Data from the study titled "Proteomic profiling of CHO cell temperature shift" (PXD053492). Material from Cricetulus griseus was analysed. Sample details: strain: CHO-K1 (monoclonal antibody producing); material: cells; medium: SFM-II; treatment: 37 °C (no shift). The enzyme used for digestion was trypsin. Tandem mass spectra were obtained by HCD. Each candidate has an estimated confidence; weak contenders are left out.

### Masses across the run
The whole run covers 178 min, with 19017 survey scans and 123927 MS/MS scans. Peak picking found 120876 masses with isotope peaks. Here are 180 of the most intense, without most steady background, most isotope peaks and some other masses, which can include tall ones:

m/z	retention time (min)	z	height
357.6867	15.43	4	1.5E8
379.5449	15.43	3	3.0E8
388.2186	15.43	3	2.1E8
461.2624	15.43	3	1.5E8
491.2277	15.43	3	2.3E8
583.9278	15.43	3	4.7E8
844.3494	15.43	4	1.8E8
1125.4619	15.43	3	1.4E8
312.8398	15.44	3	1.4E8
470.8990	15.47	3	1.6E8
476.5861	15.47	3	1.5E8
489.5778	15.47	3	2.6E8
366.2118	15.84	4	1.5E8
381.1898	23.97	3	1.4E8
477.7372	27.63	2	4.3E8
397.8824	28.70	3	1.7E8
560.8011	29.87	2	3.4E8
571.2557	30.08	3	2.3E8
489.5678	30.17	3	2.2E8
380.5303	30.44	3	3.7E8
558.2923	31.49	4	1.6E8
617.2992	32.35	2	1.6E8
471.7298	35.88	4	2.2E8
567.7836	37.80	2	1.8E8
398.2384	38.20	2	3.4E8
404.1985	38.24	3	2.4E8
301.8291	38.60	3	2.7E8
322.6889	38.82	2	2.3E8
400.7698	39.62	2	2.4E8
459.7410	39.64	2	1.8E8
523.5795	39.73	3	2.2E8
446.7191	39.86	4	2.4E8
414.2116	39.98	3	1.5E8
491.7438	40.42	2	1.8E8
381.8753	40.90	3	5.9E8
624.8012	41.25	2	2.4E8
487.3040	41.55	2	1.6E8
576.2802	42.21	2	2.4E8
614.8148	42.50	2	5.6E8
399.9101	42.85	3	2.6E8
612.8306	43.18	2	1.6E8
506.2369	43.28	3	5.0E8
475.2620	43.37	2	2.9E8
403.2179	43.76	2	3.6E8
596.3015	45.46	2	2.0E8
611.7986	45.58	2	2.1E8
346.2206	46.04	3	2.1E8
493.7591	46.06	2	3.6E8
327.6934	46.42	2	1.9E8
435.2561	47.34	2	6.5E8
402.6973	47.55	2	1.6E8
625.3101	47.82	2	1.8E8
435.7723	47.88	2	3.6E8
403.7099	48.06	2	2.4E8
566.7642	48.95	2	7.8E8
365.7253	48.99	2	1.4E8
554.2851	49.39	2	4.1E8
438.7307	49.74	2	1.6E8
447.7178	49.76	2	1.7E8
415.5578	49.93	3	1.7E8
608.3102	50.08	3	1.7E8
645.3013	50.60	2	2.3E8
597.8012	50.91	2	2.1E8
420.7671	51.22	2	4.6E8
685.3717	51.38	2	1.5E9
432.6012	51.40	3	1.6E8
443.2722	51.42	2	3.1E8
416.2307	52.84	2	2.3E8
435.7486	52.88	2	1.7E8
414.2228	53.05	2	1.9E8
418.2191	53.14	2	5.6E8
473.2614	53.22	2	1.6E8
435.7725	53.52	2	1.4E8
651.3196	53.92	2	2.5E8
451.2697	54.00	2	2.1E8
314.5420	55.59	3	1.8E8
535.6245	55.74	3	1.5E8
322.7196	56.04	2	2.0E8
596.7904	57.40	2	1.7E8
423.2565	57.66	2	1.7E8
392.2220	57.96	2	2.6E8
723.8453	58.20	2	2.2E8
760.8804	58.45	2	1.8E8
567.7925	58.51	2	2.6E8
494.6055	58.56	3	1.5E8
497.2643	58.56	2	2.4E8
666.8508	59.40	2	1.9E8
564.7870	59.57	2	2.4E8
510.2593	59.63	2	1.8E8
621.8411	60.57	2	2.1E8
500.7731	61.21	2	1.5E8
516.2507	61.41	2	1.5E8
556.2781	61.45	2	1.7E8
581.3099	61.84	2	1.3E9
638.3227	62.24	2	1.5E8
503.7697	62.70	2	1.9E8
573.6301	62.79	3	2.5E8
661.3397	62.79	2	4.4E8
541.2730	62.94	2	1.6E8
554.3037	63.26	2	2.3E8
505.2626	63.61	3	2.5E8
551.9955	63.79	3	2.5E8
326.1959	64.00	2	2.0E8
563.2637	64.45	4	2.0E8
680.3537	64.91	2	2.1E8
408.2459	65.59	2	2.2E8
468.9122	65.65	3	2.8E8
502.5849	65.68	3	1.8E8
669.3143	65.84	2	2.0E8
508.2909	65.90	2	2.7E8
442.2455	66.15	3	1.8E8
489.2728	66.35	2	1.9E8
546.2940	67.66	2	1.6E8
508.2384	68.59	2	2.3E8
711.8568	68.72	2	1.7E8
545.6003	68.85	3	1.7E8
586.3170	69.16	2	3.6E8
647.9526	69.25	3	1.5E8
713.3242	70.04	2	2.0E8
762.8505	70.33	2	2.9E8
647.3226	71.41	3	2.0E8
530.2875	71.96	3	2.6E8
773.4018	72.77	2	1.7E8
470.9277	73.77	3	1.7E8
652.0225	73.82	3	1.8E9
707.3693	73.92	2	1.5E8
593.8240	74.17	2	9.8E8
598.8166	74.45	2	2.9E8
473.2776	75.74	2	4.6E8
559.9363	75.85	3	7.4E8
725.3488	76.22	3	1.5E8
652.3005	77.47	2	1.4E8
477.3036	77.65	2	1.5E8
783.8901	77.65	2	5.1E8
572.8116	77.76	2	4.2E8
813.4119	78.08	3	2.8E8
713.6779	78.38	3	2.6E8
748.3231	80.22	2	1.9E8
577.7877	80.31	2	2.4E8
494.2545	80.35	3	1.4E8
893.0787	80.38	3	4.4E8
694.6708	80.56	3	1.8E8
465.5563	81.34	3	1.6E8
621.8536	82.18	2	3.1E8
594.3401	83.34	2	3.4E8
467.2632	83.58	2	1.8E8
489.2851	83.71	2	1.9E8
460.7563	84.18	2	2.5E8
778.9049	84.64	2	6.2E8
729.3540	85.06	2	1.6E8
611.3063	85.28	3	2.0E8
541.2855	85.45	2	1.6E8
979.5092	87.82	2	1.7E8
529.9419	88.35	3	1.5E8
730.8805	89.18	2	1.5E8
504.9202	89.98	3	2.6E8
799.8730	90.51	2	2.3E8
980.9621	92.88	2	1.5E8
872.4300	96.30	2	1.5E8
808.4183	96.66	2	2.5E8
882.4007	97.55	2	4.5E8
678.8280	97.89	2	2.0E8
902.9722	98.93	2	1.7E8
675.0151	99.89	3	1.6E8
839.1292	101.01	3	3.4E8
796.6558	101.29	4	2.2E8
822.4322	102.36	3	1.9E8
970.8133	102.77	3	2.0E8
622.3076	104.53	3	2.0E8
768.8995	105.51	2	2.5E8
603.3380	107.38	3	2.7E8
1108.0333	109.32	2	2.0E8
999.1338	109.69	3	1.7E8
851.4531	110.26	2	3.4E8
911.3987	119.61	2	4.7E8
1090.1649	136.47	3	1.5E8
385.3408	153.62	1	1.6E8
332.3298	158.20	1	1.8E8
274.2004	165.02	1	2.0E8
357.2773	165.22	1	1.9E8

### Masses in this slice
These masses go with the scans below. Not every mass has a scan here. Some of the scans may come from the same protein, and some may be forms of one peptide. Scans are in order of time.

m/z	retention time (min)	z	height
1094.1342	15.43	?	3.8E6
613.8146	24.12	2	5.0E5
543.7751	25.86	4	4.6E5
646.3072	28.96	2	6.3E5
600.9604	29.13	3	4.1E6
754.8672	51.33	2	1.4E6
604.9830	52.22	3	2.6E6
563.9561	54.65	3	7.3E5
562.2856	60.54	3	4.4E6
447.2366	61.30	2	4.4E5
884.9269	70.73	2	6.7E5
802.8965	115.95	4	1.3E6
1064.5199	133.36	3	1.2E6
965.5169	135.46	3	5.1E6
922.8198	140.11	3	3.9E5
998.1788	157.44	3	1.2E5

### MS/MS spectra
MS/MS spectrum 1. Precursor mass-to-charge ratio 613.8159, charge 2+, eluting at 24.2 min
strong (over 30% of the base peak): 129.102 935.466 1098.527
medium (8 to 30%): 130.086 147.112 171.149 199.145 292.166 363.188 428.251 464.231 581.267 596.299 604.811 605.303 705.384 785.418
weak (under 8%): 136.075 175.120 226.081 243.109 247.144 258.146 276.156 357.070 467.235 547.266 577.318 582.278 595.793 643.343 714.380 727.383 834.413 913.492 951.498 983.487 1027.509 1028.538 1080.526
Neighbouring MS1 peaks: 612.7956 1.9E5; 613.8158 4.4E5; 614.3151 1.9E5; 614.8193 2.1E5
Annotated peaks: 147.112 [y1], 276.156 [y2], 363.188 [y3], 464.231 [y4], 577.318 [y5], 705.384 [y6], 834.413 [y7], 935.466 [y8], 1098.527 [y9], 292.166 [b2], 1080.526 [b9], 129.102 [y1-18], 130.086 [y1-17], 258.146 [y2-18], 467.235 [b8-18^2+], 604.811 [prec-18^2+], 605.303 [prec-17^2+], 136.075 [Y immonium]
Top hit: KYTEQITSEK
Confidence: 99%
From: NADH dehydrogenase [ubiquinone] 1 alpha subcomplex subunit 5 (Ndufa5, A0A8C2LLA0)

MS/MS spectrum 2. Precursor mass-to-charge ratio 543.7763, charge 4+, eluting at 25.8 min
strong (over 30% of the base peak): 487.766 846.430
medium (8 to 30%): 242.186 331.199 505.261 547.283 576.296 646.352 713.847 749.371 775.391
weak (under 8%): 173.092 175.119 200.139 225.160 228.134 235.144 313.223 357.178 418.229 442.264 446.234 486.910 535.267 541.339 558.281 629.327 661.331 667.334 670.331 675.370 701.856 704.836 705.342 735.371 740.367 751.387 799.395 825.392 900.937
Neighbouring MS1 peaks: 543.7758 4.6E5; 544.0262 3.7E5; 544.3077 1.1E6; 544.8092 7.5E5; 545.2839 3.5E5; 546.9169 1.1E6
Annotated peaks: 331.199 [y3], 418.229 [y4], 505.261 [y5], 576.296 [y6], 675.370 [y7], 900.937 [y19^2+], 667.334 [y21^3+], 173.092 [b2], 558.281 [b6], 629.327 [b7], 670.331 [b14^2+], 713.847 [b15^2+], 749.371 [b16^2+], 799.395 [y17-17^2+], 661.331 [b14-18^2+], 704.836 [b15-18^2+], 705.342 [b15-17^2+], 740.367 [b16-18^2+]
Top hit: TAAKGEAAAERPGESAVASSPSK
Confidence: 99%
From: Myristoylated alanine-rich C-kinase substrate (Marcks, A0A3L7I4Q7)
Apparently also in the isolation window: LKAEVTEAAR (2+, m/z 544.31): 175.119 [y1], 242.186 [b2], 313.223 [b3], 442.264 [b4], 446.234 [y4], 547.283 [y5], 646.352 [y6], 775.391 [y7], 846.430 [y8]

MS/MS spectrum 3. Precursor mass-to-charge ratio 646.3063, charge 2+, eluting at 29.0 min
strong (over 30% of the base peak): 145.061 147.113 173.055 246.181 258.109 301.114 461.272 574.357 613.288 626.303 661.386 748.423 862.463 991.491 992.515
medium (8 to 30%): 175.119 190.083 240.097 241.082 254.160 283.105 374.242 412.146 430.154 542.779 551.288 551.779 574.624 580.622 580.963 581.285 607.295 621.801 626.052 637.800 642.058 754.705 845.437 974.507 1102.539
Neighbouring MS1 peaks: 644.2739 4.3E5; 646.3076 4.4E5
Annotated peaks: 147.113 [y1], 246.181 [y2], 374.242 [y3], 461.272 [y4], 574.357 [y5], 661.386 [y6], 748.423 [y7], 862.463 [y8], 173.055 [b2], 301.114 [b3], 430.154 [b4], 845.437 [y8-17], 1102.539 [y10-17], 283.105 [b3-18], 412.146 [b4-18], 145.061 [a2], 637.800 [prec-17^2+], 240.097 [internal QE-18], 258.109 [internal QE]
Top hit: GDQENSSISQVK
Confidence: 99%
From: FAM111A (A0A8C2MV55)

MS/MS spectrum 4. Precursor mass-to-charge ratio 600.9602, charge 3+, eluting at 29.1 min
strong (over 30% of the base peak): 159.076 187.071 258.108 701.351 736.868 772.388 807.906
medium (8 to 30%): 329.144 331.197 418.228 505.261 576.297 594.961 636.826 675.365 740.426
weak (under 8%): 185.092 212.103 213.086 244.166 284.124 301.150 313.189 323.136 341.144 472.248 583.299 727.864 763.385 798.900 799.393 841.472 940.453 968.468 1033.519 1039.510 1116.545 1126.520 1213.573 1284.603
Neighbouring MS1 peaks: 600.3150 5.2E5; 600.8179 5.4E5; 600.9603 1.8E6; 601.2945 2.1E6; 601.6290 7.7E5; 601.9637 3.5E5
Compared with scan 2, the neutral mass is about 371.22 Da lighter. Recurring here: that scan's y3, y4, y5, y6 and y7. Shifted by that mass: scan 2's b7 to 258.108 (b3 here).
Annotated peaks: 331.197 [y3], 418.228 [y4], 505.261 [y5], 576.297 [y6], 675.365 [y7], 1116.545 [y12], 636.826 [y13^2+], 701.351 [y14^2+], 736.868 [y15^2+], 772.388 [y16^2+], 807.906 [y17^2+], 187.071 [b2], 258.108 [b3], 329.144 [b4], 313.189 [y3-18], 727.864 [y15-18^2+], 763.385 [y16-18^2+], 798.900 [y17-18^2+], 799.393 [y17-17^2+], 159.076 [a2], 301.150 [a4], 594.961 [prec-18^3+], 185.092 [internal SP], 284.124 [internal PGE]
Top hit: GEAAAERPGESAVASSPSK
Confidence: 99%
From: Myristoylated alanine-rich C-kinase substrate (Marcks, A0A3L7I4Q7)

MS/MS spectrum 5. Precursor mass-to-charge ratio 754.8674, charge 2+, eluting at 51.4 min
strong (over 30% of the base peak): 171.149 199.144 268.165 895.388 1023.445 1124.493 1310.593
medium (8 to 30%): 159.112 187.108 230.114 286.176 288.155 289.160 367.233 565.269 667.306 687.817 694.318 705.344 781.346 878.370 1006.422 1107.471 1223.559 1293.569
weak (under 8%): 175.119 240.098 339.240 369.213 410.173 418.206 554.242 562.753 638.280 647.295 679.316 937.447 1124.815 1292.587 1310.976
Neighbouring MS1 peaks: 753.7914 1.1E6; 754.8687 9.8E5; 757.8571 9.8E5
Annotated peaks: 175.119 [y1], 289.160 [y2], 418.206 [y3], 565.269 [y4], 694.318 [y5], 781.346 [y6], 895.388 [y7], 1023.445 [y8], 1124.493 [y9], 562.753 [y9^2+], 1223.559 [y10], 1310.593 [y11], 705.344 [y12^2+], 199.144 [b2], 286.176 [b3], 878.370 [y7-17], 1006.422 [y8-17], 1107.471 [y9-17], 554.242 [y9-17^2+], 1292.587 [y11-18], 1293.569 [y11-17], 647.295 [y11-17^2+], 268.165 [b3-18], 367.233 [b4-18], 171.149 [a2], 159.112 [internal VS-28], 187.108 [internal VS], 230.114 [internal TQ], 288.155 [internal SVT]
Top hit: VVSVTQNSEFENR
Confidence: 99%
From: FAM111A (A0A8C2MV55)

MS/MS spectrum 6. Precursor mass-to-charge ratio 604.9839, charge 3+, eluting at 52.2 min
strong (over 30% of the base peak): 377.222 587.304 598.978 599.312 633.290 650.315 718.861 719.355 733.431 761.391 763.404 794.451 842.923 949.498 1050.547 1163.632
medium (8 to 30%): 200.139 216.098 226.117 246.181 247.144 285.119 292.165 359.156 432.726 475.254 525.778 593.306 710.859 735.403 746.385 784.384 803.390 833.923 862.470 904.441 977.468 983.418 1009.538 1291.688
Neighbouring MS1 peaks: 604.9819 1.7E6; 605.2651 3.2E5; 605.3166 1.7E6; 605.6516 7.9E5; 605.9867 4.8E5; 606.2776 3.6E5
Against scan 1, this peptide measures about 586.31 Da heavier. Shared peaks include that scan's b2. Moved by the same mass: that scan's y1 to 733.431 (y6 here), y2 to 862.470 (y7 here), y3 to 949.498 (y8 here), y4 to 1050.547 (y9 here), y5 to 1163.632 (y10 here).
Annotated peaks: 246.181 [y2], 377.222 [y3], 733.431 [y6], 862.470 [y7], 949.498 [y8], 475.254 [y8^2+], 1050.547 [y9], 525.778 [y9^2+], 1163.632 [y10], 1291.688 [y11], 761.391 [y13^2+], 842.923 [y14^2+], 292.165 [b2], 650.315 [b5], 763.404 [b6], 432.726 [b7^2+], 718.861 [b12^2+], 784.384 [b13^2+], 833.923 [b14^2+], 633.290 [b5-17], 735.403 [a6], 598.978 [prec-18^3+], 599.312 [prec-17^3+], 359.156 [internal TEQ]
Top hit: KYTEQITSEKLDMVK
Confidence: 99%
From: NADH dehydrogenase [ubiquinone] 1 alpha subcomplex subunit 5 (Ndufa5, A0A8C2LLA0)

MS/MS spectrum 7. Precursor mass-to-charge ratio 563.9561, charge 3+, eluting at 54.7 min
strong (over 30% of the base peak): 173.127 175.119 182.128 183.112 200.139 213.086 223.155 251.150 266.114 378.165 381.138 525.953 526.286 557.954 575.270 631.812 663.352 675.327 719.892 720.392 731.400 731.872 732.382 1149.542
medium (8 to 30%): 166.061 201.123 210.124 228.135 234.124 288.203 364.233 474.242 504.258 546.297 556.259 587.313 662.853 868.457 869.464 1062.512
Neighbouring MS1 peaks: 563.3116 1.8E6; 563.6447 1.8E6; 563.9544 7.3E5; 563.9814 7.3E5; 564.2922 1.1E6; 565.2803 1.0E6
Annotated peaks: 175.119 [y1], 546.297 [y4], 731.400 [y6], 474.242 [y8^2+], 1062.512 [y9], 1149.542 [y10], 575.270 [y10^2+], 631.812 [y11^2+], 675.327 [y12^2+], 731.872 [y13^2+], 228.135 [b2], 210.124 [b2-18], 200.139 [a2], 557.954 [prec-18^3+]
Top hit: QVLSISDSEGKEIER
Confidence: 99%
From: Ribosomal RNA-processing protein 8 (Rrp8, A0A8C2LDT3)

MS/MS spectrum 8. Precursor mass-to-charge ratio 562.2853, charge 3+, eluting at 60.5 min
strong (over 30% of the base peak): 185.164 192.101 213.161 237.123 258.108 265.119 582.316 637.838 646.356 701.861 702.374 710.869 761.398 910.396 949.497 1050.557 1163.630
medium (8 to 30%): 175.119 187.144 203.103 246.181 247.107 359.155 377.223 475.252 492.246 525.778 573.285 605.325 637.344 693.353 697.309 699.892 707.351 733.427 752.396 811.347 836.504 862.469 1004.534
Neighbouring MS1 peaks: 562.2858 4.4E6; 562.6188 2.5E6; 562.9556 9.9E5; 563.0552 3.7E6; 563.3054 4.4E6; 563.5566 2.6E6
Relative to scan 6, this peptide measures about 128.10 Da lighter. Recurring here: scan 6's y6, y7, y8, y8^2+, y9, y9^2+, y10 and y13^2+.
Annotated peaks: 246.181 [y2], 377.223 [y3], 492.246 [y4], 605.325 [y5], 733.427 [y6], 862.469 [y7], 949.497 [y8], 475.252 [y8^2+], 1050.557 [y9], 525.778 [y9^2+], 1163.630 [y10], 582.316 [y10^2+], 646.356 [y11^2+], 710.869 [y12^2+], 761.398 [y13^2+], 265.119 [b2], 637.344 [y11-18^2+], 637.838 [y11-17^2+], 701.861 [y12-18^2+], 752.396 [y13-18^2+], 247.107 [b2-18], 237.123 [a2], 258.108 [internal EQ], 359.155 [internal TEQ]
Top hit: YTEQITSEKLDMVK
Confidence: 99%
From: NADH dehydrogenase [ubiquinone] 1 alpha subcomplex subunit 5 (Ndufa5, A0A8C2LLA0)

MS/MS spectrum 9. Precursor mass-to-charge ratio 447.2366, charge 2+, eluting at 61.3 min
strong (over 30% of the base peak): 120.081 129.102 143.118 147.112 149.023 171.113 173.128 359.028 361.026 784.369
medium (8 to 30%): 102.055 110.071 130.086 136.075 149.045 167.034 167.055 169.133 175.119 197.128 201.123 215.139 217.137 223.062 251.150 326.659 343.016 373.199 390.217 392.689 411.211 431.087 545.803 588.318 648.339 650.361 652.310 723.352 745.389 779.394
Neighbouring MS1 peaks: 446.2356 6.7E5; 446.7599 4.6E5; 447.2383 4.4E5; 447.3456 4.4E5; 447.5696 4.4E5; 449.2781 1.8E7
Annotated peaks: -
Top hit: unidentified

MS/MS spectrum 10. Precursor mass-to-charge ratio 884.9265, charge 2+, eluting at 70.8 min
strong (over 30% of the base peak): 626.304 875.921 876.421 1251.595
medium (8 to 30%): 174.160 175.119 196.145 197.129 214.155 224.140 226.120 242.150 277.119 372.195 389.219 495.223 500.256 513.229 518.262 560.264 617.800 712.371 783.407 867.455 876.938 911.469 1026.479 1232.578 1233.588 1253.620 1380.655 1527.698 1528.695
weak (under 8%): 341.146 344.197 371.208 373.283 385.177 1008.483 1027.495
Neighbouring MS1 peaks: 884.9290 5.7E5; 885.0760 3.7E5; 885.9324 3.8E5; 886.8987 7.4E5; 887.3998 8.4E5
Annotated peaks: 175.119 [y1], 712.371 [y6], 783.407 [y7], 911.469 [y8], 1026.479 [y9], 1251.595 [y11], 626.304 [y11^2+], 1380.655 [y12], 1527.698 [y13], 242.150 [b2], 389.219 [b3], 518.262 [b4], 1008.483 [y9-18], 1233.588 [y11-18], 617.800 [y11-17^2+], 224.140 [b2-18], 371.208 [b3-18], 372.195 [b3-17], 500.256 [b4-18], 214.155 [a2], 875.921 [prec-18^2+], 876.421 [prec-17^2+], 226.120 [internal PQ], 277.119 [internal FE], 341.146 [internal PQD], 1528.695 [y13 13C]
Top hit: QLFEPQDQASTSYVR
Confidence: 99%
From: FAM111A (A0A8C2MV55)

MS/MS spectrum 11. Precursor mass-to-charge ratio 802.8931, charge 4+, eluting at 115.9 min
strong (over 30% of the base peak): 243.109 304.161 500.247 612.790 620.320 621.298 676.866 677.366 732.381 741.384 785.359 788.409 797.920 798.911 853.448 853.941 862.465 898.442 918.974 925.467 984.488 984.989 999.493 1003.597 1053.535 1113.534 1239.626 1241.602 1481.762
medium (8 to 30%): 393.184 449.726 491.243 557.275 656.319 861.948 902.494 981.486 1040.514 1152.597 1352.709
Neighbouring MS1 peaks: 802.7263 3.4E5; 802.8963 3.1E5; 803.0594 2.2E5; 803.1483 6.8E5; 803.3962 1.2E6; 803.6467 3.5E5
Annotated peaks: 304.161 [y2], 788.409 [y6], 925.467 [y7], 1053.535 [y8], 1152.597 [y9], 1239.626 [y10], 620.320 [y10^2+], 1352.709 [y11], 676.866 [y11^2+], 1481.762 [y12], 741.384 [y12^2+], 797.920 [y13^2+], 861.948 [y14^2+], 918.974 [y15^2+], 984.488 [y16^2+], 656.319 [b5], 785.359 [b6], 393.184 [b6^2+], 898.442 [b7], 449.726 [b7^2+], 999.493 [b8], 500.247 [b8^2+], 1113.534 [b9], 557.275 [b9^2+], 1241.602 [b10], 621.298 [b10^2+], 732.381 [y12-18^2+], 853.448 [y14-17^2+], 981.486 [b8-18], 491.243 [b8-18^2+], 612.790 [b10-17^2+], 243.109 [internal NQ], 677.366 [y11^2+ 13C], 984.989 [y16^2+ 13C]
Top hit: C(cam)LRPEELTNQMNQIEISVQHELLEER
Confidence: 99%
From: Histone acetyltransferase type B catalytic subunit (Hat1, A0A8C2LIU2)

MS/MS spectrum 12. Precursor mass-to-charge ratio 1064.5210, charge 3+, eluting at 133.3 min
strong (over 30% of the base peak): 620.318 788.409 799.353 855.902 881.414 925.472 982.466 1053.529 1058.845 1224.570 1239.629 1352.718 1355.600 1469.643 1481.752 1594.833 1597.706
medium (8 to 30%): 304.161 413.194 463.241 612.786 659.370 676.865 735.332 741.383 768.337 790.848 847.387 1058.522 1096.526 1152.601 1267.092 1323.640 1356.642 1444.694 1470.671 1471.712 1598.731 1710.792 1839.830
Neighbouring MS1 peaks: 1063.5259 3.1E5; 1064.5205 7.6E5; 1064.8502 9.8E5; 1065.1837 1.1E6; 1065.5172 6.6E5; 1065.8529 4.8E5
Compared with scan 11, this peptide measures about 17.00 Da lighter. The peaks in common include that scan's y8, y9, y10, y10^2+, y11, y11^2+, y12 and y12^2+. Moved by the same mass, divided by the ion's charge: scan 11's b9 to 1096.526, b10^2+ to 612.786.
Annotated peaks: 304.161 [y2], 659.370 [y5], 788.409 [y6], 925.472 [y7], 463.241 [y7^2+], 1053.529 [y8], 1152.601 [y9], 1239.629 [y10], 620.318 [y10^2+], 1352.718 [y11], 676.865 [y11^2+], 1481.752 [y12], 741.383 [y12^2+], 1594.833 [y13], 413.194 [b3], 768.337 [b6], 881.414 [b7], 982.466 [b8], 1096.526 [b9], 1224.570 [b10], 612.786 [b10^2+], 1355.600 [b11], 1469.643 [b12], 735.332 [b12^2+], 1597.706 [b13], 799.353 [b13^2+], 1710.792 [b14], 855.902 [b14^2+], 1839.830 [b15], 1267.092 [b21^2+], 1323.640 [b22^2+], 1444.694 [b24^2+], 790.848 [b13-17^2+], 847.387 [b14-17^2+], 1058.522 [prec-18^3+], 1058.845 [prec-17^3+]
Top hit: C(pyrocam)LRPEELTNQMNQIEISVQHELLEER
Confidence: 70%
From: Histone acetyltransferase type B catalytic subunit (Hat1, A0A8C2LIU2), if the peptide is right

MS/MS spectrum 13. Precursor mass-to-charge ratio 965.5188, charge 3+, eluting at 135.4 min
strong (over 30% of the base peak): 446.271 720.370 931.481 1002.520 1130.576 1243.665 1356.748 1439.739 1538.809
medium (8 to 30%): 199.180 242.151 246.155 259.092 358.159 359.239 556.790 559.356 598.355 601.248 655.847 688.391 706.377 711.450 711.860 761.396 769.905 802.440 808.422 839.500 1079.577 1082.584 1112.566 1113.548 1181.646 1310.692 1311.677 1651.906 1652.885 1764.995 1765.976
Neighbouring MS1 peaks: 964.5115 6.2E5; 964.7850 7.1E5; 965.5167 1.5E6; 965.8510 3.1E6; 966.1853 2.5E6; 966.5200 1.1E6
Annotated peaks: 246.155 [y2], 359.239 [y3], 446.271 [y4], 559.356 [y5], 688.391 [y6], 802.440 [y7], 931.481 [y8], 1002.520 [y9], 1130.576 [y10], 1243.665 [y11], 1356.748 [y12], 598.355 [b5], 839.500 [b7], 1082.584 [b10], 1181.646 [b11], 1310.692 [b12], 655.847 [b12^2+], 1439.739 [b13], 720.370 [b13^2+], 1538.809 [b14], 769.905 [b14^2+], 1651.906 [b15], 1112.566 [y10-18], 1113.548 [y10-17], 556.790 [y10-18^2+], 711.860 [b13-17^2+], 761.396 [b14-17^2+], 242.151 [internal LQ], 259.092 [internal EE], 358.159 [internal EVE]
Top hit: KLENLLQGGEVEEVIIQAENELSLAR
Confidence: 99%
From: NADH dehydrogenase [ubiquinone] 1 alpha subcomplex subunit 5 (Ndufa5, A0A8C2LLA0)

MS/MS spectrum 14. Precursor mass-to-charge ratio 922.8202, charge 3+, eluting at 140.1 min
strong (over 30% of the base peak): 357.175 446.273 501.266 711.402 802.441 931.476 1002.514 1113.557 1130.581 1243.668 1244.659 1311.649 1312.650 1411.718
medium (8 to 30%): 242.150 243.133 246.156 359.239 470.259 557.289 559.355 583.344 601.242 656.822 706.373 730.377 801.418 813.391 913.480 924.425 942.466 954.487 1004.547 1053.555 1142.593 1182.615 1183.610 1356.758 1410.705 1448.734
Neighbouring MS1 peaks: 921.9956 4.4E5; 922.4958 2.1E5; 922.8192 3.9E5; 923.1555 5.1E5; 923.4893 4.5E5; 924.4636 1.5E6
Compared with scan 13, the neutral mass is about 128.10 Da lighter. Recurring here: scan 13's y4, y5, y7, y8, y9, y10, y11 and y12. Shifted by that mass: scan 13's b5 to 470.259 (b4 here), b7 to 711.402 (b6 here), b10 to 954.487 (b9 here), b11 to 1053.555 (b10 here), b12 to 1182.615 (b11 here).
Annotated peaks: 246.156 [y2], 359.239 [y3], 446.273 [y4], 559.355 [y5], 802.441 [y7], 931.476 [y8], 1002.514 [y9], 1130.581 [y10], 1243.668 [y11], 1356.758 [y12], 243.133 [b2], 357.175 [b3], 470.259 [b4], 583.344 [b5], 711.402 [b6], 954.487 [b9], 1053.555 [b10], 1182.615 [b11], 1311.649 [b12], 1410.705 [b13], 913.480 [y8-18], 1113.557 [y10-17], 242.150 [internal LQ], 1183.610 [b11 13C], 1312.650 [b12 13C], 1411.718 [b13 13C]
Top hit: LENLLQGGEVEEVIIQAENELSLAR
Confidence: 99%
From: NADH dehydrogenase [ubiquinone] 1 alpha subcomplex subunit 5 (Ndufa5, A0A8C2LLA0)

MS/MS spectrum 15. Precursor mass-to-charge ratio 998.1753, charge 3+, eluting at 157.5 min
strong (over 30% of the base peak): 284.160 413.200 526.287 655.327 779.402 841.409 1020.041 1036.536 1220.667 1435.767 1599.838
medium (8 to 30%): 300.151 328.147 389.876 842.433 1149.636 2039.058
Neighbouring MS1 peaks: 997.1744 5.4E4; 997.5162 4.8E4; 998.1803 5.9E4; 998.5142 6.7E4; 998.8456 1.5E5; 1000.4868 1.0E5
Annotated peaks: 779.402 [y6], 1036.536 [y9], 1149.636 [y10], 1220.667 [y11], 1435.767 [y13], 2039.058 [y18], 1020.041 [y18^2+], 284.160 [b3], 413.200 [b4], 526.287 [b5], 655.327 [b6], 841.409 [b7]
Top hit: (ac)-AAVELEWIPETLYNTAISAVVDNYIR
Confidence: 90%
From: Amyloid protein-binding protein 2 (Appbp2, A0A8C2MEF8)

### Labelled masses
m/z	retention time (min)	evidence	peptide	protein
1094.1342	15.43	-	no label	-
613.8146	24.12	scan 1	KYTEQITSEK	Ndufa5
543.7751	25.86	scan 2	TAAKGEAAAERPGESAVASSPSK	Marcks
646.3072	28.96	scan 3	GDQENSSISQVK	FAM111A (A0A8C2MV55)
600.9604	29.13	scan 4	GEAAAERPGESAVASSPSK	Marcks
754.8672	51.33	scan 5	VVSVTQNSEFENR	FAM111A (A0A8C2MV55)
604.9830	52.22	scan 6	KYTEQITSEKLDMVK	Ndufa5
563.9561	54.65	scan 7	QVLSISDSEGKEIER	Rrp8
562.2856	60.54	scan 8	YTEQITSEKLDMVK	Ndufa5
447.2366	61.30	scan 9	no label	-
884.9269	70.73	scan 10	QLFEPQDQASTSYVR	FAM111A (A0A8C2MV55)
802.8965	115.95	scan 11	C(cam)LRPEELTNQMNQIEISVQHELLEER	Hat1
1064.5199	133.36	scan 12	C(pyrocam)LRPEELTNQMNQIEISVQHELLEER (uncertain)	Hat1, if the peptide is right
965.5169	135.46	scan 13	KLENLLQGGEVEEVIIQAENELSLAR	Ndufa5
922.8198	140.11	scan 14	LENLLQGGEVEEVIIQAENELSLAR	Ndufa5
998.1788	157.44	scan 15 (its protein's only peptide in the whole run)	(ac)-AAVELEWIPETLYNTAISAVVDNYIR	Appbp2 (rests on one peptide)

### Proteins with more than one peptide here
- Scans 1, 6, 8, 13 and 14: 5 peptides of NADH dehydrogenase [ubiquinone] 1 alpha subcomplex subunit 5 (Ndufa5, A0A8C2LLA0). These scans cover residues 46-60 and 67-92 of its 116 residues.
- Scans 2 and 4: 2 peptides of Myristoylated alanine-rich C-kinase substrate (Marcks, A0A3L7I4Q7). These scans cover residues 8-30 of its 320 residues.
- Scans 3, 5 and 10: 3 peptides of FAM111A (A0A8C2MV55). These scans cover residues 31-42, 169-183 and 273-285 of its 425 residues.